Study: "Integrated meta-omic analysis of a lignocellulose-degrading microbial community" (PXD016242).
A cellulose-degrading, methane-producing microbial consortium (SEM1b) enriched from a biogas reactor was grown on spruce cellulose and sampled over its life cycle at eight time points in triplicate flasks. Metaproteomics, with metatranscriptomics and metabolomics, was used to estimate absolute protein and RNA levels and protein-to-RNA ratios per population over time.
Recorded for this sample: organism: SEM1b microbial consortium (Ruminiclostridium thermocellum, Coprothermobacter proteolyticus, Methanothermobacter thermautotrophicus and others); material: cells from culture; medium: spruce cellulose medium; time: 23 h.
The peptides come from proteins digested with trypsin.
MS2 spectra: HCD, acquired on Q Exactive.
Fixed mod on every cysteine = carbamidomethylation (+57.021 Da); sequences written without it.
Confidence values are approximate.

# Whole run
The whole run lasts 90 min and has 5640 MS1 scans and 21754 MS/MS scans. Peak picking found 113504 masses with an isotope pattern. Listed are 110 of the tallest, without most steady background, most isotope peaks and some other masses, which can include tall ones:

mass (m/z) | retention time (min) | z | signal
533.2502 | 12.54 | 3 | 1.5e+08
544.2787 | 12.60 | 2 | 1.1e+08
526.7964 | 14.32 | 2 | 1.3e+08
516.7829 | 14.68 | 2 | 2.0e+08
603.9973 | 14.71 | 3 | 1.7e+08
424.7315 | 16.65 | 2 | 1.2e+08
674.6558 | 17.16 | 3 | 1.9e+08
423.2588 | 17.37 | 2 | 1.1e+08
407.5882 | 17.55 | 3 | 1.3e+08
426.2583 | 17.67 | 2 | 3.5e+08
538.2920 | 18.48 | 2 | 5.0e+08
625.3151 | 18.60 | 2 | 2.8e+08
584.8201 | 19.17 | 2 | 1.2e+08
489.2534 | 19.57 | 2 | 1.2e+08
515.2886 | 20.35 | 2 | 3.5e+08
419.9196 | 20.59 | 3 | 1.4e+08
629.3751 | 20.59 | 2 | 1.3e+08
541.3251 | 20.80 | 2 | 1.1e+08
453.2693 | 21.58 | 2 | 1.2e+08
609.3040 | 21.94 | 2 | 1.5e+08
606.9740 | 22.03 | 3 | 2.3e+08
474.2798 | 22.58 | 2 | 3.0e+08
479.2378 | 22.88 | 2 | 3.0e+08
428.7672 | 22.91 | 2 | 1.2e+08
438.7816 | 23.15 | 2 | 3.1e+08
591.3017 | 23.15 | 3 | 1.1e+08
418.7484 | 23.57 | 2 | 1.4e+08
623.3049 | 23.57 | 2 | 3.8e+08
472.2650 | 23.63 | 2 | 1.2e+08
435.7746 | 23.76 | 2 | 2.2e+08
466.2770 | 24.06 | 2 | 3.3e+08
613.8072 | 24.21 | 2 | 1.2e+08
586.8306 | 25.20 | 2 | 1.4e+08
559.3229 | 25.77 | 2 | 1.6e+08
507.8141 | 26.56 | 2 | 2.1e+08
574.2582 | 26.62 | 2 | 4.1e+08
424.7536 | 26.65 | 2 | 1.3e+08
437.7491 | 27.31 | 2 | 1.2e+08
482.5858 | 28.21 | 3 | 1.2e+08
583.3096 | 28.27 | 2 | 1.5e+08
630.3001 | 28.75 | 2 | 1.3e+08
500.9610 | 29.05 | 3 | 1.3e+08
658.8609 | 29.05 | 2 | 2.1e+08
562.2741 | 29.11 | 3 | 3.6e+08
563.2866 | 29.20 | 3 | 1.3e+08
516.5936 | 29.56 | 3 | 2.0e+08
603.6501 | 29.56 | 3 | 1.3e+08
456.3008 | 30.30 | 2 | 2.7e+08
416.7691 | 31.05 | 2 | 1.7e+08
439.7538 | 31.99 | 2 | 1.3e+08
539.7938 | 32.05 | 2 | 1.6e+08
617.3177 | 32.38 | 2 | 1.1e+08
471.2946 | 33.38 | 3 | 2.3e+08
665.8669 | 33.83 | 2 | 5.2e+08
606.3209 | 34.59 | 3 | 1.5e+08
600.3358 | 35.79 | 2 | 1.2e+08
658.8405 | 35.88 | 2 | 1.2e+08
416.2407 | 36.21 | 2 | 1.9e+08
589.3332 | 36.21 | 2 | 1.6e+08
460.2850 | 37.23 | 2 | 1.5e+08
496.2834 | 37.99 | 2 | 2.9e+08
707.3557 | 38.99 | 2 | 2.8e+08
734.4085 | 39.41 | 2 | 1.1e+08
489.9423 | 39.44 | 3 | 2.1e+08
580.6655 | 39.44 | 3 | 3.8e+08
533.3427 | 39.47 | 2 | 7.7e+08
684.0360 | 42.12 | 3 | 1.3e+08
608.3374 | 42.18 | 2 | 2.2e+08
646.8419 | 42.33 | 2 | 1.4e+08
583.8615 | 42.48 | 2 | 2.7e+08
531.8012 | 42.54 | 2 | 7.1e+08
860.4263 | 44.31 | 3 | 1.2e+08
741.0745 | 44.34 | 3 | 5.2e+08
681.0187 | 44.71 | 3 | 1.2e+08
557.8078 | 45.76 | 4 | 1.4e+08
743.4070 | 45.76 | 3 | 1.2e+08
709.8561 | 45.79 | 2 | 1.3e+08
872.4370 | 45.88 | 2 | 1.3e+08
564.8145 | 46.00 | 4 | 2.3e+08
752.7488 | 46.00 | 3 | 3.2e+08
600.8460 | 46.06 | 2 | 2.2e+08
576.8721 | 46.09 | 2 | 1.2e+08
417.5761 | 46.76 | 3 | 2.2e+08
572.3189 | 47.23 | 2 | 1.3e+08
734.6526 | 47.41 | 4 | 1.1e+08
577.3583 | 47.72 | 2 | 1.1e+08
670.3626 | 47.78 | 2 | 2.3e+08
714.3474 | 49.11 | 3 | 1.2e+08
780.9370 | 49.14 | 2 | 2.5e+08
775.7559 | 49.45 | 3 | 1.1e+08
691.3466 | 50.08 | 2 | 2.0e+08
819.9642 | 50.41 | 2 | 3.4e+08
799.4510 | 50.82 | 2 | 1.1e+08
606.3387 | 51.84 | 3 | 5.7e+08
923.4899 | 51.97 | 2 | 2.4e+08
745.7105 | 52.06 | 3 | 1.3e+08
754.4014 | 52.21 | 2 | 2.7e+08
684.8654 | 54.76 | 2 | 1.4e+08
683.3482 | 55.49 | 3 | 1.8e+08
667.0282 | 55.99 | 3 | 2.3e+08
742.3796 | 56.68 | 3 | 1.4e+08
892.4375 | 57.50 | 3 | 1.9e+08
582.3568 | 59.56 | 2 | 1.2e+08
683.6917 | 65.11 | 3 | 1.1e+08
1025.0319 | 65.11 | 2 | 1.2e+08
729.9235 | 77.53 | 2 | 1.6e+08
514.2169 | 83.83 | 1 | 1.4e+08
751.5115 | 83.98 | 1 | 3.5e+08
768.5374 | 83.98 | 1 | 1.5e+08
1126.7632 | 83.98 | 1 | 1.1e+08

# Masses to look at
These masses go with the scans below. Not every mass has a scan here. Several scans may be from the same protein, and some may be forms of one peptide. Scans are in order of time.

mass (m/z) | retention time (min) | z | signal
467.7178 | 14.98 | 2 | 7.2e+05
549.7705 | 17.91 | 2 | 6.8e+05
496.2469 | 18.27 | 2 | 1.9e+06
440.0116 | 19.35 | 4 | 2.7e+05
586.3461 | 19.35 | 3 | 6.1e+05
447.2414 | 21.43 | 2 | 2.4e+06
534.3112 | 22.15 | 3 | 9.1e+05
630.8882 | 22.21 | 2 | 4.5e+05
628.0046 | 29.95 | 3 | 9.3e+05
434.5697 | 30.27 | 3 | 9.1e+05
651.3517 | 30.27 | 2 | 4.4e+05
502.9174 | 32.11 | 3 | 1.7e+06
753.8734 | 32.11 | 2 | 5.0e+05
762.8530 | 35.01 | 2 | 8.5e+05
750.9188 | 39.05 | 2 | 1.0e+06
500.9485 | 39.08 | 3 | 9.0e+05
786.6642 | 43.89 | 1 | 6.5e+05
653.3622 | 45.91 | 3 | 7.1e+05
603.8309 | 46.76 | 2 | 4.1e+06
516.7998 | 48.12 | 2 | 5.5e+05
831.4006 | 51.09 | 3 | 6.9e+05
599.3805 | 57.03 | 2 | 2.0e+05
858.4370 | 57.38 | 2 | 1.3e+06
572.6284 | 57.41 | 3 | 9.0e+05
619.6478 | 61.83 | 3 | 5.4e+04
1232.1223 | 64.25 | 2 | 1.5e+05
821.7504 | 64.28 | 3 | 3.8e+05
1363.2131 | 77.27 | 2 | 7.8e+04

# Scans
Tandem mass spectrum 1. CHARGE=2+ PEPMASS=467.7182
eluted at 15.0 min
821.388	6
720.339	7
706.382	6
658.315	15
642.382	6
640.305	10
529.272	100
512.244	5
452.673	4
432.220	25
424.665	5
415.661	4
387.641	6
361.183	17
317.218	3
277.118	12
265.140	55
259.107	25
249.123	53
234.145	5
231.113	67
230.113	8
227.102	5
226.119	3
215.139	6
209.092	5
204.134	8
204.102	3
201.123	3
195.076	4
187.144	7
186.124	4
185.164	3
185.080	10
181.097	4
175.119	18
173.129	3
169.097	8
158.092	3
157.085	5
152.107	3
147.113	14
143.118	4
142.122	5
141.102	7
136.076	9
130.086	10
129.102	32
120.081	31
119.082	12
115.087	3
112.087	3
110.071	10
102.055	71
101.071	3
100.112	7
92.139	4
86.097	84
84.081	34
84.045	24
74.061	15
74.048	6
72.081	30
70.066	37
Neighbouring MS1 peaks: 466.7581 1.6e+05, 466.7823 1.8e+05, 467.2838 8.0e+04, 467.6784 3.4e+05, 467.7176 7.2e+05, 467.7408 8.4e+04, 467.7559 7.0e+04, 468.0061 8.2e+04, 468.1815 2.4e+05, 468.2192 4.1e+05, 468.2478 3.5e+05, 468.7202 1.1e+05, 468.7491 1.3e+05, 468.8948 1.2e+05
Ion assignments: 175.119 = y1+ +R, 361.183 = y3+ +GE, 432.220 = y4+ +A, 529.272 = y5+ +P, 265.140 = y5++, 658.315 = y6+ +E, 277.118 = b2+ +EF, 158.092 = y1-NH3+, 512.244 = y5-NH3+, 640.305 = y6-H2O+, 259.107 = b2-H2O+, 102.055 = a1+, 249.123 = a2+, 141.102 = internal PA-CO, 169.097 = internal PA, 209.092 = internal EP-H2O, 226.119 = internal PAG, 227.102 = internal EP, 70.066 = P immonium, 84.045 = E-H2O immonium, 112.087 = R-NH3 immonium, 120.081 = F immonium
Likeliest peptide: EFEPAGER - secure, 99%
Source protein: Methyl-coenzyme M reductase subunit alpha (mcrA, O27232, Methanothermobacter thermautotrophicus)

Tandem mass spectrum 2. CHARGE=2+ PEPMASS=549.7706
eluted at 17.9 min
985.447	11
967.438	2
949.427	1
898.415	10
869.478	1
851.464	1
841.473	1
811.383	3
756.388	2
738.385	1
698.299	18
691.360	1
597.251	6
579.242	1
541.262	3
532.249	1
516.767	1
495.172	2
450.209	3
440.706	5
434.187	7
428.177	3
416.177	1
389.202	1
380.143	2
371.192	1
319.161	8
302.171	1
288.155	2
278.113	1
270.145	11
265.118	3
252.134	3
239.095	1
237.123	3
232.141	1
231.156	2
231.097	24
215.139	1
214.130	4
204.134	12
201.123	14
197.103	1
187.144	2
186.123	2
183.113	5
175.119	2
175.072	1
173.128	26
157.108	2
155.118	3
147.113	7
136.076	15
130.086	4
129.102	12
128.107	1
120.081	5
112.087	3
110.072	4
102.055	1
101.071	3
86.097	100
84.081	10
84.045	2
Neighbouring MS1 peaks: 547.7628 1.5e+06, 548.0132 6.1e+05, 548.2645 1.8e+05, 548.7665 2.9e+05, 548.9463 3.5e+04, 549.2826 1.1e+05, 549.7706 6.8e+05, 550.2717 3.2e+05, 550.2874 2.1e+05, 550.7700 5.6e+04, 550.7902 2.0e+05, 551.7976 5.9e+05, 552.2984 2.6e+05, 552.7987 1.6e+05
Ion assignments: 147.113 = y1+ +K, 204.134 = y2+ +G, 319.161 = y3+ +D, 434.187 = y4+ +D, 597.251 = y5+ +Y, 698.299 = y6+ +T, 811.383 = y7+ +I, 898.415 = y8+ +S, 985.447 = y9+ +S, 201.123 = b2+ +IS, 288.155 = b3+ +S, 129.102 = y1-H2O+, 130.086 = y1-NH3+, 186.123 = y2-H2O+, 416.177 = y4-H2O+, 579.242 = y5-H2O+, 440.706 = y8-H2O++, 967.438 = y9-H2O+, 183.113 = b2-H2O+, 270.145 = b3-H2O+, 173.128 = a2+, 175.072 = internal SS, 187.144 = internal IT-CO, 215.139 = internal IT, 237.123 = internal TY-CO, 265.118 = internal TY, 302.171 = internal SIT, 380.143 = internal TYD, 389.202 = internal SSIT, 495.172 = internal TYDD, 84.081 = K-NH3 immonium, 86.097 = L/I immonium, 136.076 = Y immonium
Likeliest peptide: ISSITYDDGK - secure, 99%
Source protein: Ig domain protein (Cthe_2348, A3DHX1, Acetivibrio thermocellus)

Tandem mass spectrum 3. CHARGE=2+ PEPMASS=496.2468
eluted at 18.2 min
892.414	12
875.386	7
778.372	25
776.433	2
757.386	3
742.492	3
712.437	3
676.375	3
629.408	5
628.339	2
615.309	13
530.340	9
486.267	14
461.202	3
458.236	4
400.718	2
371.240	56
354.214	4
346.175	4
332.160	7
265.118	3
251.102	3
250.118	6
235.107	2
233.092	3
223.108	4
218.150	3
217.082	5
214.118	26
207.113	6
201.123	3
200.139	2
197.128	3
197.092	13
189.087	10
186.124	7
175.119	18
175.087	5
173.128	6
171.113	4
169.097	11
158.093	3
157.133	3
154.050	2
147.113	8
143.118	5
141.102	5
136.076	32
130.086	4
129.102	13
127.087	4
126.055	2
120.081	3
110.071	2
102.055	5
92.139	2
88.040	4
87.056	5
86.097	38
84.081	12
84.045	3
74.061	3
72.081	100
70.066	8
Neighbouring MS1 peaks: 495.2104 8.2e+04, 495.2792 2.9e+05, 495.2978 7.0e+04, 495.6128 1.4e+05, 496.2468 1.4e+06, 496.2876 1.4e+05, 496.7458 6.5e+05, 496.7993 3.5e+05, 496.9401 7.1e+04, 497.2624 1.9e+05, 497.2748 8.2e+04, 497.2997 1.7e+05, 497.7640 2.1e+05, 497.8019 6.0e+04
Ion assignments: 175.119 = y1+ +R, 371.240 = y3+ +PV, 486.267 = y4+ +D, 615.309 = y5+ +E, 778.372 = y6+ +Y, 892.414 = y7+ +N, 214.118 = b2+ +VN, 158.093 = y1-NH3+, 354.214 = y3-NH3+, 875.386 = y7-NH3+, 197.092 = b2-NH3+, 186.124 = a2+, 197.128 = internal PV, 70.066 = P immonium, 72.081 = V immonium, 84.045 = E-H2O immonium, 87.056 = N immonium, 88.040 = D immonium, 102.055 = E immonium, 136.076 = Y immonium
Likeliest peptide: VNYEDPVR - secure, 99%
Source protein: Methyl-coenzyme M reductase subunit alpha (mcrA, O27232, Methanothermobacter thermautotrophicus)

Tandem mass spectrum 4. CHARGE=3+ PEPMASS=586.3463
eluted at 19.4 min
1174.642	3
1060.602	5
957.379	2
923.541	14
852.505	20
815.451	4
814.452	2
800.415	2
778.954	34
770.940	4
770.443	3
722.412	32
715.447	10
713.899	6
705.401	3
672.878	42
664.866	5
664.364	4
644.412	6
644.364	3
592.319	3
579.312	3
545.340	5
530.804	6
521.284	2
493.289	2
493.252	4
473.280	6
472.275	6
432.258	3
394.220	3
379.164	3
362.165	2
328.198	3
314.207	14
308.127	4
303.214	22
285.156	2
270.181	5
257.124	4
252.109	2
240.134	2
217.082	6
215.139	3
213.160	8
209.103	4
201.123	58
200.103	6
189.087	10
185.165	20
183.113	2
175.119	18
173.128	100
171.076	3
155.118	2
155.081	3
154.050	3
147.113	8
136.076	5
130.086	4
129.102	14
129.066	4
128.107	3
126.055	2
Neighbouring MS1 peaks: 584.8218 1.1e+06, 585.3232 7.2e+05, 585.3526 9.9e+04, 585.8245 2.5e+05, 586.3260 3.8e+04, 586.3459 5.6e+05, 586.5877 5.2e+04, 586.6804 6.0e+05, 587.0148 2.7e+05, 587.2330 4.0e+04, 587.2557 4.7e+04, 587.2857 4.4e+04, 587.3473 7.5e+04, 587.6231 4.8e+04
Ion assignments: 175.119 = y1+ +R, 303.214 = y2+ +K, 432.258 = y3+ +E, 545.340 = y4+ +I, 644.412 = y5+ +V, 715.447 = y6+ +A, 852.505 = y7+ +H, 923.541 = y8+ +A, 1060.602 = y9+ +H, 530.804 = y9++, 1174.642 = y10+ +N, 644.364 = y11++ +L, 672.878 = y12++ +G, 722.412 = y13++ +V, 778.954 = y14++ +I, 201.123 = b2+ +TV, 314.207 = b3+ +I, 579.312 = y10-NH3++, 664.364 = y12-NH3++, 713.899 = y13-NH3++, 770.443 = y14-NH3++, 183.113 = b2-H2O+, 173.128 = a2+, 185.165 = internal VI-CO, 209.103 = internal HA, 213.160 = internal VI, 252.109 = internal NH, 270.181 = internal IVG, 285.156 = internal GLN, 664.866 = y12-NH3++ 13C, 770.940 = y14-NH3++ 13C
Likeliest peptide: TVIVGLNHAHAVIEKR - secure, 99%
Source protein: Methyl-coenzyme M reductase subunit alpha (mcrA, O27232, Methanothermobacter thermautotrophicus)

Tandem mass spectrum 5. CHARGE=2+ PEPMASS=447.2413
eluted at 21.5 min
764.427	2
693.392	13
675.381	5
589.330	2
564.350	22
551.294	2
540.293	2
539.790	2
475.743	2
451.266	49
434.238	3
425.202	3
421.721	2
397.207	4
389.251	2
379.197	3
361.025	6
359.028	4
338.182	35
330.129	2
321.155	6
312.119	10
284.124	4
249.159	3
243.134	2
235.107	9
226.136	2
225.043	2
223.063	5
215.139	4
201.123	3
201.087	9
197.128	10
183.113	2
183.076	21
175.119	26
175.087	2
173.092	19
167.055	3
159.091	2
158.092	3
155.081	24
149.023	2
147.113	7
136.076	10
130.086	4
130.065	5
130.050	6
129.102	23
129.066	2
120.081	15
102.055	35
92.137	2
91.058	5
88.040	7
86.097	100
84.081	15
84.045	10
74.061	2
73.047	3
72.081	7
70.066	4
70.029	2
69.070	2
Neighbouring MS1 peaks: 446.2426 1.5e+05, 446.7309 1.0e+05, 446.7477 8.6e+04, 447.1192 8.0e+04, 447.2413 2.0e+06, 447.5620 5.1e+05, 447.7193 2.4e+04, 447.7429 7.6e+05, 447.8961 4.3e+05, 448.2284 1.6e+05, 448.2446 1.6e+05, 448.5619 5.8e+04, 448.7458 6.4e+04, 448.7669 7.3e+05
Ion assignments: 175.119 = y1+ +R, 338.182 = y2+ +Y, 451.266 = y3+ +L, 564.350 = y4+ +I, 693.392 = y5+ +E, 764.427 = y6+ +A, 201.087 = b2+ +EA, 330.129 = b3+ +E, 158.092 = y1-NH3+, 321.155 = y2-NH3+, 434.238 = y3-NH3+, 675.381 = y5-H2O+, 183.076 = b2-H2O+, 312.119 = b3-H2O+, 425.202 = b4-H2O+, 102.055 = a1+, 173.092 = a2+, 215.139 = internal EI-CO, 243.134 = internal EI, 84.045 = E-H2O immonium, 86.097 = L/I immonium, 136.076 = Y immonium
Likeliest peptide: EAEILYR - secure, 99%
Source protein: Ig domain protein (Cthe_2348, A3DHX1, Acetivibrio thermocellus)

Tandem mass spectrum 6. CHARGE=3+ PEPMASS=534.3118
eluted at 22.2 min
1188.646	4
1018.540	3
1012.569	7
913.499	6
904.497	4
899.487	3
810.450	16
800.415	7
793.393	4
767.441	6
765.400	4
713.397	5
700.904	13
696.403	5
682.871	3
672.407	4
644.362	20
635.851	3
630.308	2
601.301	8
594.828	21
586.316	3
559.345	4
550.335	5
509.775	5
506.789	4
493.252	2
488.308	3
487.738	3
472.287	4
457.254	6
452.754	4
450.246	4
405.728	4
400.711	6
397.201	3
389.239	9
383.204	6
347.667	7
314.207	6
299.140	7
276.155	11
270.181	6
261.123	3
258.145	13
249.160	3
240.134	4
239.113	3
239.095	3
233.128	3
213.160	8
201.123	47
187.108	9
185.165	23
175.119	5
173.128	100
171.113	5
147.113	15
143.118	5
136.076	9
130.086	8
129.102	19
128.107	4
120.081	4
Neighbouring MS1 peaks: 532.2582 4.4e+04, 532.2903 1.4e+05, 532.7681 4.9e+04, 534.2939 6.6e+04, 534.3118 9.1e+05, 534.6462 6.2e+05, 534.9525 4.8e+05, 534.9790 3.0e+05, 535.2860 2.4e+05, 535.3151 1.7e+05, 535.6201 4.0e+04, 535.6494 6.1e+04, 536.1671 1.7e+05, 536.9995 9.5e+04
Compared with scan 4, this peptide measures about 156.10 Da lighter. The peaks in common include scan 4's b2+ and b3+. Shifted by that mass: that scan's y2+ to 147.113 (y1+ here), y3+ to 276.155 (y2+ here), y4+ to 389.239 (y3+ here), y5+ to 488.308 (y4+ here), y6+ to 559.345 (y5+ here).
Ion assignments: 147.113 = y1+ +K, 276.155 = y2+ +E, 389.239 = y3+ +I, 488.308 = y4+ +V, 559.345 = y5+ +A, 696.403 = y6+ +H, 767.441 = y7+ +A, 904.497 = y8+ +H, 452.754 = y8++, 1018.540 = y9+ +N, 509.775 = y9++, 1188.646 = y11+ +GL, 594.828 = y11++, 644.362 = y12++ +V, 700.904 = y13++ +I, 201.123 = b2+ +TV, 314.207 = b3+ +I, 129.102 = y1-H2O+, 130.086 = y1-NH3+, 258.145 = y2-H2O+, 586.316 = y11-NH3++, 635.851 = y12-NH3++, 173.128 = a2+, 143.118 = internal GL-CO, 171.113 = internal GL, 185.165 = internal VI-CO, 213.160 = internal VI, 270.181 = internal IVG
Likeliest peptide: TVIVGLNHAHAVIEK - secure, 99%
Source protein: Methyl-coenzyme M reductase subunit alpha (mcrA, O27232, Methanothermobacter thermautotrophicus)

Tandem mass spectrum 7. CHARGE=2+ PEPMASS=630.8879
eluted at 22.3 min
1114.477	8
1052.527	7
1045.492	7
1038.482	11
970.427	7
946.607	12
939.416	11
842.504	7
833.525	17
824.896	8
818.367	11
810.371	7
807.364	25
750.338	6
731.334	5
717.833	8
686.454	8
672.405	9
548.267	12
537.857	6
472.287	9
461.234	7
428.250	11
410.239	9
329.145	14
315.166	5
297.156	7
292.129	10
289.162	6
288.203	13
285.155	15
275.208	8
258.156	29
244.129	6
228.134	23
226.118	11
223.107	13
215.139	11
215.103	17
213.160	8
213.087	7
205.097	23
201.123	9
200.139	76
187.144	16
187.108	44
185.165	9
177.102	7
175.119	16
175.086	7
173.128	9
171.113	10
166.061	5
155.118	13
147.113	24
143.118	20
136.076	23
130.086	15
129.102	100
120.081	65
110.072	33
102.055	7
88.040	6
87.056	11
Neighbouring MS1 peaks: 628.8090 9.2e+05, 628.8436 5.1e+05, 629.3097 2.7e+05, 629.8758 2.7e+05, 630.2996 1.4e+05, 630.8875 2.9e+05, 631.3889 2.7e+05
Ion assignments: 147.113 = y1+ +K, 275.208 = y2+ +K, 686.454 = y6+, 833.525 = y7+ +F, 946.607 = y8+ +L, 537.857 = y9++ +K, 315.166 = b3+ +ADK, 428.250 = b4+ +L, 129.102 = y1-H2O+, 130.086 = y1-NH3+, 297.156 = b3-H2O+, 410.239 = b4-H2O+, 87.056 = N immonium, 88.040 = D immonium, 120.081 = F immonium
Likeliest peptide: ADKLFINALKK - secure, 99%
Source protein: Methyl-coenzyme M reductase subunit alpha (mcrA, O27232, Methanothermobacter thermautotrophicus)

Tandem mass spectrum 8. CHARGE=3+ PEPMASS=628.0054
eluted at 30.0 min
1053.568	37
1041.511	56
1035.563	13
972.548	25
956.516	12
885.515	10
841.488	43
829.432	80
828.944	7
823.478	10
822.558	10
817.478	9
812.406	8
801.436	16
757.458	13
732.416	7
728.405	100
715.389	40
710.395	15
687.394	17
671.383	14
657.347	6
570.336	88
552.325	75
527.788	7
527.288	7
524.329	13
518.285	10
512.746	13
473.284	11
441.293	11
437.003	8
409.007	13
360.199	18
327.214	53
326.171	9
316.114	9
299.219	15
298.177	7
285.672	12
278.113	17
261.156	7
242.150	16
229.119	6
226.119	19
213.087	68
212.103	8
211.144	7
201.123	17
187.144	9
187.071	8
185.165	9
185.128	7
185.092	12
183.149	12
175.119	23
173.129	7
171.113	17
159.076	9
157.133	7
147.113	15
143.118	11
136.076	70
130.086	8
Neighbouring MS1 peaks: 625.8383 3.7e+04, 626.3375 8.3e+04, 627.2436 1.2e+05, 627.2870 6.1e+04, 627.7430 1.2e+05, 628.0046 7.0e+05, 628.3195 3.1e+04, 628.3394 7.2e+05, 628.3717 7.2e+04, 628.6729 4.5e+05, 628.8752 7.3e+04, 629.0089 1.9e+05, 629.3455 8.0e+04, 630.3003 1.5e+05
Ion assignments: 175.119 = y1+ +R, 360.199 = y3+ +GQ, 473.284 = y4+ +L, 570.336 = y5+ +P, 285.672 = y5++, 671.383 = y6+ +T, 728.405 = y7+ +G, 841.488 = y8+ +I, 956.516 = y9+ +D, 1053.568 = y10+ +P, 527.288 = y10++, 327.214 = b3+ +RGI, 552.325 = b5+ +PQ, 715.389 = b6+ +Y, 829.432 = b7+ +N, 1041.511 = b9+ +PD, 710.395 = y7-H2O+, 823.478 = y8-H2O+, 1035.563 = y10-H2O+, 518.285 = y10-H2O++, 812.406 = b7-NH3+, 512.746 = b9-NH3++, 299.219 = a3+, 524.329 = a5+, 687.394 = a6+, 801.436 = a7+, 143.118 = internal GI-CO, 159.076 = internal GT, 171.113 = internal GI, 183.149 = internal IP-CO, 185.092 = internal PD-CO, 201.123 = internal DI-CO, 211.144 = internal IP, 212.103 = internal NP, 213.087 = internal PD, 226.119 = internal PQ, 229.119 = internal DI, 278.113 = internal YN, 326.171 = internal PDI, 136.076 = Y immonium, 527.788 = y10++ 13C
Likeliest peptide: RGIPQYNPDIGTPLGQR - secure, 99%
Source protein: Methyl-coenzyme M reductase subunit alpha (mcrA, O27232, Methanothermobacter thermautotrophicus)

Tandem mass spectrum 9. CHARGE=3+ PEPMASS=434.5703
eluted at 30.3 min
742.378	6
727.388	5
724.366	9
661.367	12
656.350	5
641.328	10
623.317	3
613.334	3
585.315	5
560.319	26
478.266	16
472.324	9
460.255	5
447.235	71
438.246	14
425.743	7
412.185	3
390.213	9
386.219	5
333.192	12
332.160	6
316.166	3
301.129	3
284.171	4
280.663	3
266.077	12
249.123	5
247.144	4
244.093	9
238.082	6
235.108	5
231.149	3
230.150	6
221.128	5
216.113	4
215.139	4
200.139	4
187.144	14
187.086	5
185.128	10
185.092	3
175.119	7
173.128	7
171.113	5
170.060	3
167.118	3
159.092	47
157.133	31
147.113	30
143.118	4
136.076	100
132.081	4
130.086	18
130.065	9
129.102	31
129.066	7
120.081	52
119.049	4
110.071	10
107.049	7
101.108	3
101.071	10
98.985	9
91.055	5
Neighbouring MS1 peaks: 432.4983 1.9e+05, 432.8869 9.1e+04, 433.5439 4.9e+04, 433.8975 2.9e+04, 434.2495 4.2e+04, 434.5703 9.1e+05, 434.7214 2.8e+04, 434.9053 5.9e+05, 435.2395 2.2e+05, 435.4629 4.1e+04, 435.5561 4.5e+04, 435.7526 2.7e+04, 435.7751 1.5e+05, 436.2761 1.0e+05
Ion assignments: 147.113 = y1+ +K, 333.192 = y2+ +W, 390.213 = y3+ +G, 447.235 = y4+ +G, 560.319 = y5+ +L, 280.663 = y5++, 661.367 = y6+ +T, 230.150 = b2+ +KT, 478.266 = b4+ +TF, 641.328 = b5+ +Y, 742.378 = b6+ +T, 129.102 = y1-H2O+, 130.086 = y1-NH3+, 316.166 = y2-NH3+, 460.255 = b4-H2O+, 623.317 = b5-H2O+, 724.366 = b6-H2O+, 101.108 = a1+, 613.334 = a5+, 143.118 = internal LG-CO, 171.113 = internal LG, 187.144 = internal TL-CO, 215.139 = internal TL, 221.128 = internal TF-CO, 249.123 = internal TF, 301.129 = internal GGW, 412.185 = internal TFY, 120.081 = F immonium, 136.076 = Y immonium, 159.092 = W immonium
Likeliest peptide: KTTFYTLGGWK - secure, 99%
Source protein: Methyl-coenzyme M reductase subunit alpha (mcrA, O27232, Methanothermobacter thermautotrophicus)

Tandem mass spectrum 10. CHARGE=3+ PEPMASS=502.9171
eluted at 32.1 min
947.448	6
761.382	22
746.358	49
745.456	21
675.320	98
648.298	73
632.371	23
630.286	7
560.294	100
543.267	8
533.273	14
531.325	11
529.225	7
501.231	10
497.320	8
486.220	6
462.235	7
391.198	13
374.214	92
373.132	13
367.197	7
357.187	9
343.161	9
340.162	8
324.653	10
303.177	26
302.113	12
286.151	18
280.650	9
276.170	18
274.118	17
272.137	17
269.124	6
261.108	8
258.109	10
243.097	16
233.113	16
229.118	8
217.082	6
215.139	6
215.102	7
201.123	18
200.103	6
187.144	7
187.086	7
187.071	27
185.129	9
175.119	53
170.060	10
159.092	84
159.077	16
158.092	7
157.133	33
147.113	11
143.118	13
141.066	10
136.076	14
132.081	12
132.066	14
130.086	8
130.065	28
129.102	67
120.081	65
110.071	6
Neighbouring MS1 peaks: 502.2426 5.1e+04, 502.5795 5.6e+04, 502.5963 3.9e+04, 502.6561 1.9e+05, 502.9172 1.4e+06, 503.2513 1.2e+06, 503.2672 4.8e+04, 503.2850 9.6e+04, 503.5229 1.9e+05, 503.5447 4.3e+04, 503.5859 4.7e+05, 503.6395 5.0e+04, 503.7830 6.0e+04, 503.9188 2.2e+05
Ion assignments: 175.119 = y1+ +R, 303.177 = y2+ +Q, 374.214 = y3+ +A, 560.294 = y4+ +W, 280.650 = y4++, 675.320 = y5+ +D, 746.358 = y6+ +A, 276.170 = b2+ +FK, 391.198 = b3+ +D, 462.235 = b4+ +A, 533.273 = b5+ +A, 648.298 = b6+ +D, 324.653 = b6++, 761.382 = b7+ +I, 947.448 = b9+ +AD, 158.092 = y1-NH3+, 286.151 = y2-NH3+, 357.187 = y3-NH3+, 543.267 = y4-NH3+, 272.137 = y4-NH3++, 630.286 = b6-H2O+, 157.133 = internal IA-CO, 159.077 = internal DA-CO, 185.129 = internal IA, 187.071 = internal DA, 200.103 = internal AQ, 201.123 = internal DI-CO, 229.118 = internal DI, 258.109 = internal DAA, 274.118 = internal DW-CO, 302.113 = internal DW, 373.132 = internal DAAD, 120.081 = F immonium, 159.092 = W immonium
Likeliest peptide: FKDAADIADWAQR - secure, 98%
Source protein: Ig domain protein (Cthe_2348, A3DHX1, Acetivibrio thermocellus)

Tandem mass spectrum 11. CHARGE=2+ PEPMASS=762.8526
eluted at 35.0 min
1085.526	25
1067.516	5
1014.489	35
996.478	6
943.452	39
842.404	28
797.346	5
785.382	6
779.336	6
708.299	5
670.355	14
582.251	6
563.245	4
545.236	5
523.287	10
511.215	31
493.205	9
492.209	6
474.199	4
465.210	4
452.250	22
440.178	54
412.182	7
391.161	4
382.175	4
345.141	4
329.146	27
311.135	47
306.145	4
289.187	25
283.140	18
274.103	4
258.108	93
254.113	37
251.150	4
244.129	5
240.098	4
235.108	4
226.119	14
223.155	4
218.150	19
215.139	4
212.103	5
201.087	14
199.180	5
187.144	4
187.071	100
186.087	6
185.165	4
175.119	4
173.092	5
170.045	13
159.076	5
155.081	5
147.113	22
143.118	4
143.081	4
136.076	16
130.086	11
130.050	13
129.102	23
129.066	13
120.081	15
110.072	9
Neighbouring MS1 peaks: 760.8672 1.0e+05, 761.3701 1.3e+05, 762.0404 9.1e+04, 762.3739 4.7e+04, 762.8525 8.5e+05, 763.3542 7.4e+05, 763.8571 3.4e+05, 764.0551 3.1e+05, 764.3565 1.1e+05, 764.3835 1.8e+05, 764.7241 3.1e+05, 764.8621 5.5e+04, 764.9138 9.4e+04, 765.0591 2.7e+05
Ion assignments: 147.113 = y1+ +K, 218.150 = y2+ +A, 289.187 = y3+ +A, 452.250 = y4+ +Y, 523.287 = y5+ +A, 670.355 = y6+ +F, 785.382 = y7+ +D, 842.404 = y8+ +G, 943.452 = y9+ +T, 1014.489 = y10+ +A, 1085.526 = y11+ +A, 254.113 = b3+ +(pyro)-QAA, 311.135 = b4+ +G, 440.178 = b5+ +E, 511.215 = b6+ +A, 582.251 = b7+ +A, 129.102 = y1-H2O+, 130.086 = y1-NH3+, 996.478 = y10-H2O+, 1067.516 = y11-H2O+, 493.205 = b6-H2O+, 155.081 = a2+, 226.119 = a3+, 283.140 = a4+, 412.182 = a5+, 129.066 = internal AG, 143.081 = internal AA, 159.076 = internal TG, 173.092 = internal AT, 187.071 = internal GE, 201.087 = internal EA, 235.108 = internal AY, 240.098 = internal AGE-H2O, 244.129 = internal AAT, 258.108 = internal AGE, 274.103 = internal TGD, 306.145 = internal AYA, 329.146 = internal AAGE, 345.141 = internal ATGD, 382.175 = internal FAY, 391.161 = internal GDFA, 120.081 = F immonium, 136.076 = Y immonium
Likeliest peptide: (pyro)-QAAGEAATGDFAYAAK - secure, 99%
Source protein: Methyl-coenzyme M reductase subunit alpha (mcrA, O27232, Methanothermobacter thermautotrophicus)

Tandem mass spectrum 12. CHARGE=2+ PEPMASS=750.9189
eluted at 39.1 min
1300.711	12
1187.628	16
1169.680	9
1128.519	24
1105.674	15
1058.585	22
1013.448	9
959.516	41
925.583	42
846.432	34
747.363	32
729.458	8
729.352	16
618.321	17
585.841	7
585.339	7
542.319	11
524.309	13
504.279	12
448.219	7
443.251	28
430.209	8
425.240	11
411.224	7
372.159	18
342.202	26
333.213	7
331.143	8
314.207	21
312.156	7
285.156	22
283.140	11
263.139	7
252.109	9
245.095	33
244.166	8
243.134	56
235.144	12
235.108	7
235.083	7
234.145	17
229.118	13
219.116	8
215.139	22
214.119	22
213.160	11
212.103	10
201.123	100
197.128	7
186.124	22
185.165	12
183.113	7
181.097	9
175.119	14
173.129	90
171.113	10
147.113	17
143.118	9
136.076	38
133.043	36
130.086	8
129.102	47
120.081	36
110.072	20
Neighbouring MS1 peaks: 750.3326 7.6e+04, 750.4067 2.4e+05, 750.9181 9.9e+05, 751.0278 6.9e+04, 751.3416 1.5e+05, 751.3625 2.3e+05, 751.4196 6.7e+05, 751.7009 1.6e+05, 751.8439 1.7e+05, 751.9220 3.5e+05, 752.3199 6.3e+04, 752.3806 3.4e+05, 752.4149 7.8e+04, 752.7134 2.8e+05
Ion assignments: 147.113 = y1+ +K, 234.145 = y2+ +S, 333.213 = y3+ +V, 504.279 = y5+ +GN, 618.321 = y6+ +N, 747.363 = y7+ +E, 846.432 = y8+ +V, 959.516 = y9+ +L, 1058.585 = y10+ +V, 1187.628 = y11+ +E, 1300.711 = y12+ +I, 201.123 = b2+ +TV, 314.207 = b3+ +I, 443.251 = b4+ +E, 542.319 = b5+ +V, 129.102 = y1-H2O+, 130.086 = y1-NH3+, 729.352 = y7-H2O+, 183.113 = b2-H2O+, 425.240 = b4-H2O+, 524.309 = b5-H2O+, 173.129 = a2+, 185.165 = internal VI-CO, 186.124 = internal NV-CO, 213.160 = internal VI, 214.119 = internal NV, 215.139 = internal IE-CO, 229.118 = internal EV, 243.134 = internal IE, 342.202 = internal VIE
Likeliest peptide: TVIEVLVENGNVSK - secure, 99%
Source protein: Ig domain protein (Cthe_2348, A3DHX1, Acetivibrio thermocellus)

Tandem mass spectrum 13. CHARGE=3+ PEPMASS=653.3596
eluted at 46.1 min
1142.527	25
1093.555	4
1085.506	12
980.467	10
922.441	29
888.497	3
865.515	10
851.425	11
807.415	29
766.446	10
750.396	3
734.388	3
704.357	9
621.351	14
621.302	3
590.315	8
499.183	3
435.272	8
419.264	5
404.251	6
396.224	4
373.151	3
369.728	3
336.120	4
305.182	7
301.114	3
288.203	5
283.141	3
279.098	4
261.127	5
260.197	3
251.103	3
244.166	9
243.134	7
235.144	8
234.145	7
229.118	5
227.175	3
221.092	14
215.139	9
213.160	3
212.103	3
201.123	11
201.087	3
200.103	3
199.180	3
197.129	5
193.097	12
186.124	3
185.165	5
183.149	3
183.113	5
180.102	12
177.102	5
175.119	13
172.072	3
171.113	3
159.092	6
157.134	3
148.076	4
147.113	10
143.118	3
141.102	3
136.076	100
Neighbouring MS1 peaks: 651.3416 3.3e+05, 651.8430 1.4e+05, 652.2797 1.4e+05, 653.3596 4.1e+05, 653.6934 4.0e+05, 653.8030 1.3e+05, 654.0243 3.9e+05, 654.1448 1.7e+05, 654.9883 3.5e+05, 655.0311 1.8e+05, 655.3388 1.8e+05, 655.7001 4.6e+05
Ion assignments: 147.113 = y1+ +K, 234.145 = y2+ +S, 305.182 = y3+ +A, 404.251 = y4+ +V, 590.315 = y6+ +GE, 704.357 = y7+ +N, 851.425 = y8+ +F, 980.467 = y9+ +E, 1093.555 = y10+ +I, 283.141 = b3+ +APN, 396.224 = b4+ +L, 766.446 = b7+ +KEI, 865.515 = b8+ +V, 141.102 = a2+
Likeliest peptide: APNLKEIVIEFNGEVASK - secure, 99%
Source protein: Ig domain protein (Cthe_2348, A3DHX1, Acetivibrio thermocellus)

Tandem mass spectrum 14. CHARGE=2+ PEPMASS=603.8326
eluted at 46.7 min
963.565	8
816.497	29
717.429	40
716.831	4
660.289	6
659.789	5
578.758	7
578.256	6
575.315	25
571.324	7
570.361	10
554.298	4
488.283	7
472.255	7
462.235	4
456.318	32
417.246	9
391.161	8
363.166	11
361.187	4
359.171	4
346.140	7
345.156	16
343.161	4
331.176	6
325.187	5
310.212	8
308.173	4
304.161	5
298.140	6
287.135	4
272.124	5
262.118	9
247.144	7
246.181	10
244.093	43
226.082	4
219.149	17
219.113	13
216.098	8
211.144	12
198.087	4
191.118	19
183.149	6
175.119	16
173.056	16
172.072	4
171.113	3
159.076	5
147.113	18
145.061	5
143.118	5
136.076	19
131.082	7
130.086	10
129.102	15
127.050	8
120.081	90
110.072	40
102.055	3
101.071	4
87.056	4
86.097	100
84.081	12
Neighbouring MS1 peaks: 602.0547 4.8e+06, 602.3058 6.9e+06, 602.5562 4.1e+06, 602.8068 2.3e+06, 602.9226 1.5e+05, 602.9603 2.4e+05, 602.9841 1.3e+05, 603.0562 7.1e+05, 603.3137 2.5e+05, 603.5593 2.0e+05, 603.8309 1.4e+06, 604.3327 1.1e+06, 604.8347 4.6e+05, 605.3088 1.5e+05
Ion assignments: 147.113 = y1+ +K, 246.181 = y2+ +V, 456.318 = y4+ +PL, 570.361 = y5+ +N, 717.429 = y6+ +F, 816.497 = y7+ +V, 963.565 = y8+ +F, 575.315 = y10++ +DA, 173.056 = b2+ +GD, 244.093 = b3+ +A, 391.161 = b4+ +F, 129.102 = y1-H2O+, 130.086 = y1-NH3+, 226.082 = b3-H2O+, 145.061 = a2+, 216.098 = a3+, 363.166 = a4+, 183.149 = internal PL-CO, 191.118 = internal AF-CO, 211.144 = internal PL, 219.113 = internal AF, 219.149 = internal FV-CO, 247.144 = internal FV, 262.118 = internal FN, 310.212 = internal PLV, 325.187 = internal NPL, 359.171 = internal FNP, 361.187 = internal VFN, 472.255 = internal FNPL, 84.081 = K-NH3 immonium, 86.097 = L/I immonium, 87.056 = N immonium, 120.081 = F immonium
Likeliest peptide: GDAFVFNPLVK - secure, 99%
Source protein: Methyl-coenzyme M reductase subunit alpha (mcrA, O27232, Methanothermobacter thermautotrophicus)

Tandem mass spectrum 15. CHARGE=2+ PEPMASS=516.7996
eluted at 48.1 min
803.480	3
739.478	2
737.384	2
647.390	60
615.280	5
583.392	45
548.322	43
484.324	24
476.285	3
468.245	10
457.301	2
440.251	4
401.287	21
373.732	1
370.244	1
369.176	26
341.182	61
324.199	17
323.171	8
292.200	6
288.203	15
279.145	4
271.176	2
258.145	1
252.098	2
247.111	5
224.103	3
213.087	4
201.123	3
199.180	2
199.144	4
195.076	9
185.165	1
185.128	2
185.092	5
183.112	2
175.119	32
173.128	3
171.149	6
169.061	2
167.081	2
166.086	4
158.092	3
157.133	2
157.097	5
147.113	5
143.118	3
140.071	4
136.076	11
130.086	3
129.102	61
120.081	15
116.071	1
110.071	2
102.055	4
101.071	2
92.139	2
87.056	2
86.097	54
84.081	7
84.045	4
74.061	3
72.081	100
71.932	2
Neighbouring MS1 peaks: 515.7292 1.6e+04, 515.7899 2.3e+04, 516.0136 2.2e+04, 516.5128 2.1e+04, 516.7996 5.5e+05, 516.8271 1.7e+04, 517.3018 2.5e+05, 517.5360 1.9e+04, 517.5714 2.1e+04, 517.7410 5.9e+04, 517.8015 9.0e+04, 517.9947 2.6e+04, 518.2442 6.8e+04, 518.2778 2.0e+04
Ion assignments: 175.119 = y1+ +R, 288.203 = y2+ +L, 401.287 = y3+ +L, 548.322 = y4+ +M(ox), 647.390 = y5+ +V, 324.199 = y5++, 373.732 = y6++ +V, 803.480 = y7+ +G, 158.092 = y1-NH3+, 271.176 = y2-NH3+, 484.324 = y4-CH4SO+, 583.392 = y5-CH4SO+, 292.200 = y5-CH4SO++, 739.478 = y7-CH4SO+, 213.087 = b2-NH3+, 369.176 = b4-NH3+, 468.245 = b5-NH3+, 615.280 = b6-NH3+, 101.071 = a1+, 129.102 = internal GV-CO, 157.097 = internal GV, 171.149 = internal VV-CO, 199.144 = internal VV, 247.111 = internal VM(ox), 258.145 = internal TGV, 72.081 = V immonium, 74.061 = T immonium, 84.045 = Q-NH3 immonium, 86.097 = L/I immonium
Likeliest peptide: QTGVVM(ox)LLR - secure, 99%
Source protein: Ig domain protein (Cthe_2348, A3DHX1, Acetivibrio thermocellus)

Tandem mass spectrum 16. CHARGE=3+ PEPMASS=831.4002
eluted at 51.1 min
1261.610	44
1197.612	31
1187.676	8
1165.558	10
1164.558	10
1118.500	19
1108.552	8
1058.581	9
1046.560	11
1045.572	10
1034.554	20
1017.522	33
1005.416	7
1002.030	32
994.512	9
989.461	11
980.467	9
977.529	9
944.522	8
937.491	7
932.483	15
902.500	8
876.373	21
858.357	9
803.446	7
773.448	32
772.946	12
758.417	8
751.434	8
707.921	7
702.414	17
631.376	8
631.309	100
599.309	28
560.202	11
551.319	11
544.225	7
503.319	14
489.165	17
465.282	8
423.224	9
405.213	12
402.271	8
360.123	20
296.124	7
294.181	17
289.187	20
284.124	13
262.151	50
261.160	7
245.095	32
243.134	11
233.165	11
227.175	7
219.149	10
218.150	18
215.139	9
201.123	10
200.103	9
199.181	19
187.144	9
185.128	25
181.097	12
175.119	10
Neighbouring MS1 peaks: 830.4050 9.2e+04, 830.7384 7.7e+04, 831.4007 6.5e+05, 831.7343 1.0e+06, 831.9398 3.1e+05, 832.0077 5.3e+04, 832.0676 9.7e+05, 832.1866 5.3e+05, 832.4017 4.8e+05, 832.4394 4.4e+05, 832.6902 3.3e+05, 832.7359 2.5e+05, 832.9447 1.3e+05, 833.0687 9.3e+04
Ion assignments: 218.150 = y2+ +AK, 289.187 = y3+ +A, 402.271 = y4+ +L, 503.319 = y5+ +T, 631.376 = y6+ +Q, 702.414 = y7+ +A, 773.448 = y8+ +A, 902.500 = y9+ +E, 1017.522 = y10+ +D, 1164.558 = y11+ +M(ox), 1261.610 = y12+ +P, 631.309 = y12++, 261.160 = b2+ +LF, 876.373 = b8+, 989.461 = b9+ +L, 1118.500 = b10+ +E, 201.123 = y2-NH3+, 1197.612 = y12-CH4SO+, 599.309 = y12-CH4SO++, 858.357 = b8-H2O+, 233.165 = a2+, 360.123 = internal PM(ox)D, 489.165 = internal PM(ox)DE, 560.202 = internal PM(ox)DEA, 1165.558 = y11+ 13C
Likeliest peptide: LFGQEDDALEIPM(ox)DEAAQTLAAK - secure, 99%
Source protein: Ig domain protein (Cthe_2348, A3DHX1, Acetivibrio thermocellus)

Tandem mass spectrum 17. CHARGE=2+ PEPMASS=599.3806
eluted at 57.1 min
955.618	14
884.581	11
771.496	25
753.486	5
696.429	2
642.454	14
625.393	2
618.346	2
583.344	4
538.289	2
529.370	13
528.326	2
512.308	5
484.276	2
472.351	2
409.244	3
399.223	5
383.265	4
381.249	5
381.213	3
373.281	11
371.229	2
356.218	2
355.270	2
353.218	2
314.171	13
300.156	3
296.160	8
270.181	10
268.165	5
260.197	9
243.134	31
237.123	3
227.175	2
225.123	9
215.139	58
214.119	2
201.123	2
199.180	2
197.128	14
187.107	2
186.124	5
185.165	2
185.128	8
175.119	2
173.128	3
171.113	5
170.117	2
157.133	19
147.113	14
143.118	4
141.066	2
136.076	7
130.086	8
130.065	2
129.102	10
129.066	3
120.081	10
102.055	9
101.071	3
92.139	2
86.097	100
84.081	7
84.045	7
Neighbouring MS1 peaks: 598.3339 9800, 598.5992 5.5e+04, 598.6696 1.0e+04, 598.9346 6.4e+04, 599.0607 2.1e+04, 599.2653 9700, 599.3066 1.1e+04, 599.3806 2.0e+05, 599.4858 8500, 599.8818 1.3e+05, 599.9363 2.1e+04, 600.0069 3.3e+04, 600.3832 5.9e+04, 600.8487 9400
Ion assignments: 147.113 = y1+ +K, 260.197 = y2+ +L, 373.281 = y3+ +L, 472.351 = y4+ +V, 529.370 = y5+ +G, 642.454 = y6+ +L, 771.496 = y7+ +E, 884.581 = y8+ +I, 955.618 = y9+ +A, 243.134 = b2+ +EL, 314.171 = b3+ +A, 129.102 = y1-H2O+, 130.086 = y1-NH3+, 355.270 = y3-H2O+, 753.486 = y7-H2O+, 225.123 = b2-H2O+, 296.160 = b3-H2O+, 409.244 = b4-H2O+, 538.289 = b5-H2O+, 102.055 = a1+, 215.139 = a2+, 143.118 = internal LG-CO, 157.133 = internal LA-CO, 171.113 = internal LG, 185.128 = internal LA, 199.180 = internal LL-CO, 227.175 = internal LL, 270.181 = internal LGV, 300.156 = internal ELG, 356.218 = internal IEL, 383.265 = internal LGVL, 399.223 = internal ELGV, 84.045 = E-H2O immonium, 84.081 = K-NH3 immonium, 86.097 = L/I immonium
Likeliest peptide: ELAIELGVLLK - secure, 99%
Source protein: Ig domain protein (Cthe_2348, A3DHX1, Acetivibrio thermocellus)

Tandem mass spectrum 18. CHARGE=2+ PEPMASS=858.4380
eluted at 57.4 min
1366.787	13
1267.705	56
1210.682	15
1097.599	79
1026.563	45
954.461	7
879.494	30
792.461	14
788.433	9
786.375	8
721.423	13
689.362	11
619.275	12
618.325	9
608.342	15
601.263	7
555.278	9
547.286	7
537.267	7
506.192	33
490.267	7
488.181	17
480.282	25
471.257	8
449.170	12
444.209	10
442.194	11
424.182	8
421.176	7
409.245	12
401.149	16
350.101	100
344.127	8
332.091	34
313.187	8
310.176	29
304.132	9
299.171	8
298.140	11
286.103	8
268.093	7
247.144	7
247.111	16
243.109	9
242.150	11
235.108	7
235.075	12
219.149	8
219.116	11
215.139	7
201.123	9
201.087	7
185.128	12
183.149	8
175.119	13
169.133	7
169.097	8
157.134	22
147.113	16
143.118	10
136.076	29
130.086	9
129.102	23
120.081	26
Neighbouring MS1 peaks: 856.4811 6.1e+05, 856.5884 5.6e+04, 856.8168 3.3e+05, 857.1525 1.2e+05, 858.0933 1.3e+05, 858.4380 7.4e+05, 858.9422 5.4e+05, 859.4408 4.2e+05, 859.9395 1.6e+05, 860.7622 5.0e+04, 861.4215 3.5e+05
Ion assignments: 147.113 = y1+ +K, 310.176 = y2+ +Y, 409.245 = y3+ +V, 480.282 = y4+ +A, 608.342 = y5+ +Q, 721.423 = y6+ +L, 792.461 = y7+ +A, 879.494 = y8+ +S, 1026.563 = y9+ +F, 1097.599 = y10+ +A, 1210.682 = y11+ +I, 1267.705 = y12+ +G, 350.101 = b3+ +DSM(ox), 449.170 = b4+ +V, 506.192 = b5+ +G, 619.275 = b6+ +I, 129.102 = y1-H2O+, 130.086 = y1-NH3+, 286.103 = b3-CH4SO+, 332.091 = b3-H2O+, 442.194 = b5-CH4SO+, 488.181 = b5-H2O+, 555.278 = b6-CH4SO+, 601.263 = b6-H2O+, 421.176 = a4+, 157.134 = internal IA-CO, 185.128 = internal IA, 219.116 = internal M(ox)V-CO, 235.075 = internal SM(ox), 235.108 = internal FS, 242.150 = internal LQ, 247.111 = internal M(ox)V, 299.171 = internal QAV, 304.132 = internal M(ox)VG, 313.187 = internal ALQ, 120.081 = F immonium, 136.076 = Y immonium
Likeliest peptide: DSM(ox)VGIAFSALQAVYK - secure, 99%
Source protein: Ig domain protein (Cthe_2348, A3DHX1, Acetivibrio thermocellus)

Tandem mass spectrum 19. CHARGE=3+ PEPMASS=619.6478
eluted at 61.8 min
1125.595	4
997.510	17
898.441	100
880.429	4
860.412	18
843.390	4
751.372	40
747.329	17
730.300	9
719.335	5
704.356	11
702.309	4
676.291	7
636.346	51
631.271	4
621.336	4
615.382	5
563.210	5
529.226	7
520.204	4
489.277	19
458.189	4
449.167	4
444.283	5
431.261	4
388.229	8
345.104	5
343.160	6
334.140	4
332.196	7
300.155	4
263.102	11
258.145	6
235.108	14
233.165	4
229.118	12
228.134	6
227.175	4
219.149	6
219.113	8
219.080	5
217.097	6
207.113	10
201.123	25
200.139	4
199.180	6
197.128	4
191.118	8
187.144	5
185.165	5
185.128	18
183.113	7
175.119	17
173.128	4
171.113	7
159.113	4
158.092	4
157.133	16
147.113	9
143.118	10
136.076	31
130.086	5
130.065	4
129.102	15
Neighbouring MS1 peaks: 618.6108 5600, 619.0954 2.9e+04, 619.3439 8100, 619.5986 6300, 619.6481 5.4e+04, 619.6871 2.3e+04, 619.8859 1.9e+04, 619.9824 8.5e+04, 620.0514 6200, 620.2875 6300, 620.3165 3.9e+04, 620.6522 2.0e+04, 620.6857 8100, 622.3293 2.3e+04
Ion assignments: 175.119 = y1+ +R, 388.229 = y3+ +NV, 489.277 = y4+ +T, 636.346 = y5+ +F, 751.372 = y6+ +D, 898.441 = y7+ +F, 997.510 = y8+ +V, 185.128 = b2+ +IA, 332.196 = b3+ +F, 747.329 = b7+, 860.412 = b8+ +L, 158.092 = y1-NH3+, 880.429 = y7-H2O+, 719.335 = y12-NH3++, 730.300 = b7-NH3+, 843.390 = b8-NH3+, 157.133 = a2+, 191.118 = internal AF-CO, 200.139 = internal NL-CO, 219.113 = internal AF, 228.134 = internal NL, 235.108 = internal FD-CO, 263.102 = internal FD, 334.140 = internal FAD, 343.160 = internal DNL, 345.104 = internal DDN, 449.167 = internal FADD, 458.189 = internal DDNL
Likeliest peptide: IAFADDNLVFDFTNVR - secure, 99%
Source protein: Methyl-coenzyme M reductase subunit alpha (mcrA, O27232, Methanothermobacter thermautotrophicus)

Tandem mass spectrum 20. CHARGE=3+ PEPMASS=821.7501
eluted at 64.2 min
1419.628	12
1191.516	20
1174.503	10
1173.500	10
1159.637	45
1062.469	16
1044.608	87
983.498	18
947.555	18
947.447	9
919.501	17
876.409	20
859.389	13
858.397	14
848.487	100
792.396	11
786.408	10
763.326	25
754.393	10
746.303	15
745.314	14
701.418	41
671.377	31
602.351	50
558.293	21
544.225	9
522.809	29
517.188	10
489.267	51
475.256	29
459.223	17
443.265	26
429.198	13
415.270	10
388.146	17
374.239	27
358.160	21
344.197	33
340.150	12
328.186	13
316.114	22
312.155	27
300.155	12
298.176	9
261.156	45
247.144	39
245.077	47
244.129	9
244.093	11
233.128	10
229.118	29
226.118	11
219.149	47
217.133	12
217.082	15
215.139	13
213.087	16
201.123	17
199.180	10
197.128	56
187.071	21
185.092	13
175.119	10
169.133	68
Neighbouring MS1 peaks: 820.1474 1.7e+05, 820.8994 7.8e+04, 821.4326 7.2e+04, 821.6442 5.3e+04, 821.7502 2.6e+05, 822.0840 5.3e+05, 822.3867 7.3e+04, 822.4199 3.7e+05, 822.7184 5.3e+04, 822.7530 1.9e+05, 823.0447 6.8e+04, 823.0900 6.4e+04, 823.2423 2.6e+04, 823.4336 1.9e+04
Ion assignments: 261.156 = y2+ +NK, 374.239 = y3+ +I, 489.267 = y4+ +D, 602.351 = y5+ +I, 701.418 = y6+ +V, 848.487 = y7+ +F, 947.555 = y8+ +V, 1044.608 = y9+ +P, 522.809 = y9++, 1159.637 = y10+ +D, 247.144 = b2+ +VF, 763.326 = b7+, 876.409 = b8+ +I, 947.447 = b9+ +A, 1062.469 = b10+ +D, 1191.516 = b11+ +E, 1419.628 = b13+ +ID, 244.129 = y2-NH3+, 745.314 = b7-H2O+, 746.303 = b7-NH3+, 858.397 = b8-H2O+, 859.389 = b8-NH3+, 1173.500 = b11-H2O+, 219.149 = a2+, 169.133 = internal PV-CO, 185.092 = internal DP-CO, 187.071 = internal AD, 197.128 = internal PV, 201.123 = internal ID-CO, 213.087 = internal DP, 217.082 = internal DE-CO, 229.118 = internal ID, 245.077 = internal DE, 300.155 = internal IAD, 312.155 = internal DPV, 316.114 = internal ADE, 328.186 = internal VID, 340.150 = internal DEI-H2O, 344.197 = internal PVF, 358.160 = internal DEI, 388.146 = internal TGND, 429.198 = internal DEIA, 443.265 = internal PVFV, 459.223 = internal DPVF, 475.256 = internal FVID, 671.377 = internal PVFVID, 1174.503 = b11-H2O+ 13C
Likeliest peptide: VFTGNDEIADEIDPVFVIDINK - secure, 99%
Source protein: a variant or close relative of Methyl-coenzyme M reductase subunit alpha (mcrA, O27232, Methanothermobacter thermautotrophicus)

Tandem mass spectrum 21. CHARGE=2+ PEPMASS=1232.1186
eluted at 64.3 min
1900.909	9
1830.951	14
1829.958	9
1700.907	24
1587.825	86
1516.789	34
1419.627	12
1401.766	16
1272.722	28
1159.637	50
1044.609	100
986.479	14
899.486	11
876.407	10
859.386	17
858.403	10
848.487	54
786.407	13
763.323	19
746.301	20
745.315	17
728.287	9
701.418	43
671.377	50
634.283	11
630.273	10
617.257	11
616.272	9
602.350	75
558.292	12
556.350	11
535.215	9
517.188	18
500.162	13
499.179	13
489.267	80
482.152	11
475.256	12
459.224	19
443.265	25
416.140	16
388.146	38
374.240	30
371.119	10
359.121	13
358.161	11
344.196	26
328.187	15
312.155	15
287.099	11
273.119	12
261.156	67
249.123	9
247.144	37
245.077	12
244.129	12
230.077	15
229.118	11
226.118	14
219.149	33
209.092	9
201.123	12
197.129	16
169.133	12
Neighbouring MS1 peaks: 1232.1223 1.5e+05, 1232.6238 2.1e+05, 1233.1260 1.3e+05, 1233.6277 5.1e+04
The same neutral mass as scan 20, in a different charge state and at about the same time. The peaks in common include that scan's y2+, y3+, y4+, y5+, y6+, y7+, y9+ and y10+.
Ion assignments: 261.156 = y2+ +NK, 374.240 = y3+ +I, 489.267 = y4+ +D, 602.350 = y5+ +I, 701.418 = y6+ +V, 848.487 = y7+ +F, 1044.609 = y9+ +PV, 1159.637 = y10+ +D, 1272.722 = y11+ +I, 1401.766 = y12+ +E, 1516.789 = y13+ +D, 1587.825 = y14+ +A, 1700.907 = y15+ +I, 1829.958 = y16+ +E, 247.144 = b2+ +VF, 634.283 = b6+, 763.323 = b7+ +E, 876.407 = b8+ +I, 1419.627 = b13+, 244.129 = y2-NH3+, 616.272 = b6-H2O+, 617.257 = b6-NH3+, 745.315 = b7-H2O+, 746.301 = b7-NH3+, 858.403 = b8-H2O+, 859.386 = b8-NH3+, 219.149 = a2+, 169.133 = internal PV-CO, 197.129 = internal PV, 201.123 = internal ID-CO, 229.118 = internal ID, 230.077 = internal ND, 245.077 = internal DE, 249.123 = internal FT, 273.119 = internal TGN, 287.099 = internal GND, 312.155 = internal DPV, 328.187 = internal VID, 344.196 = internal PVF, 358.161 = internal DEI, 359.121 = internal NDE, 388.146 = internal TGND, 416.140 = internal GNDE, 443.265 = internal PVFV, 459.224 = internal DPVF, 475.256 = internal FVID, 556.350 = internal PVFVI, 671.377 = internal PVFVID, 1830.951 = y16+ 13C
Likeliest peptide: VFTGNDEIADEIDPVFVIDINK - secure, 99%
Source protein: a variant or close relative of Methyl-coenzyme M reductase subunit alpha (mcrA, O27232, Methanothermobacter thermautotrophicus)

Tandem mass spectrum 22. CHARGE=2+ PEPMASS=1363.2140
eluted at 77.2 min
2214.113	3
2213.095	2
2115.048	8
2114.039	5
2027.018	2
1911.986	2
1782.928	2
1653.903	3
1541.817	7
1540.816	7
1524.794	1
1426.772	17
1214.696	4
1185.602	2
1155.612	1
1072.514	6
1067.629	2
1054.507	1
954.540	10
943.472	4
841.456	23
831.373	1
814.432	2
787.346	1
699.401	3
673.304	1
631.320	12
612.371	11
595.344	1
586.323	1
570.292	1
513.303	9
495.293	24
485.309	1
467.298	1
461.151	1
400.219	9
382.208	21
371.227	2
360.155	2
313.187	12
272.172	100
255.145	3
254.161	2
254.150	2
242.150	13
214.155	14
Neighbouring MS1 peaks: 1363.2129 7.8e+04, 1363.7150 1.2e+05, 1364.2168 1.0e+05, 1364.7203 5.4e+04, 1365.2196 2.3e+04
Ion assignments: none made
Likeliest peptide: unassigned

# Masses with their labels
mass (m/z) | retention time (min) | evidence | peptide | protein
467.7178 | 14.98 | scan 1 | EFEPAGER | mcrA
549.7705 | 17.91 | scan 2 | ISSITYDDGK | Ig domain protein (A3DHX1)
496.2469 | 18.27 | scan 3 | VNYEDPVR | mcrA
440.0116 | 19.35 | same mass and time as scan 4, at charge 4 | TVIVGLNHAHAVIEKR | mcrA
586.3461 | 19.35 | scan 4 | TVIVGLNHAHAVIEKR | mcrA
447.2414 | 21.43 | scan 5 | EAEILYR | Ig domain protein (A3DHX1)
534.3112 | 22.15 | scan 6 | TVIVGLNHAHAVIEK | mcrA
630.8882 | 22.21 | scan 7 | ADKLFINALKK | mcrA
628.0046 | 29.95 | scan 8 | RGIPQYNPDIGTPLGQR | mcrA
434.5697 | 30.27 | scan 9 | KTTFYTLGGWK | mcrA
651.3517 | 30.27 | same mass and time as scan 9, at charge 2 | KTTFYTLGGWK | mcrA
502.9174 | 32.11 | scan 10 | FKDAADIADWAQR | Ig domain protein (A3DHX1)
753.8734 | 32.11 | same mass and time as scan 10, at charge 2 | FKDAADIADWAQR | Ig domain protein (A3DHX1)
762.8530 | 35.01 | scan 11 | (pyro)-QAAGEAATGDFAYAAK | mcrA
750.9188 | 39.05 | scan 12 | TVIEVLVENGNVSK | Ig domain protein (A3DHX1)
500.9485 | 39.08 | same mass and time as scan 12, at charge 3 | TVIEVLVENGNVSK | Ig domain protein (A3DHX1)
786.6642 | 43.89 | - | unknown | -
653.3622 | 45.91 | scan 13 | APNLKEIVIEFNGEVASK | Ig domain protein (A3DHX1)
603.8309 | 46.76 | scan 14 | GDAFVFNPLVK | mcrA
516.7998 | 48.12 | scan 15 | QTGVVM(ox)LLR | Ig domain protein (A3DHX1)
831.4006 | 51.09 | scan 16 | LFGQEDDALEIPM(ox)DEAAQTLAAK | Ig domain protein (A3DHX1)
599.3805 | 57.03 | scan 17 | ELAIELGVLLK | Ig domain protein (A3DHX1)
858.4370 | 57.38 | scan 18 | DSM(ox)VGIAFSALQAVYK | Ig domain protein (A3DHX1)
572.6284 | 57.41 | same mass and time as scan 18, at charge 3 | DSM(ox)VGIAFSALQAVYK | Ig domain protein (A3DHX1)
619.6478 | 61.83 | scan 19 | IAFADDNLVFDFTNVR | mcrA
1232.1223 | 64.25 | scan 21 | VFTGNDEIADEIDPVFVIDINK | a variant or close relative of mcrA
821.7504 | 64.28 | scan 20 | VFTGNDEIADEIDPVFVIDINK | a variant or close relative of mcrA
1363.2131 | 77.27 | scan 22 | unknown | -

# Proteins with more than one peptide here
- Scans 1, 3, 4, 6, 7, 8, 9, 11, 14, 19, 20 and 21: 11 peptides of Methyl-coenzyme M reductase subunit alpha (mcrA, O27232, Methanothermobacter thermautotrophicus) or of its close relatives.
- Scans 2, 5, 10, 12, 13, 15, 16, 17 and 18: 9 peptides of Ig domain protein (Cthe_2348, A3DHX1, Acetivibrio thermocellus). These scans cover residues 34-40, 63-107, 183-198, 203-227, 316-333 and 864-873 of its 1036 residues.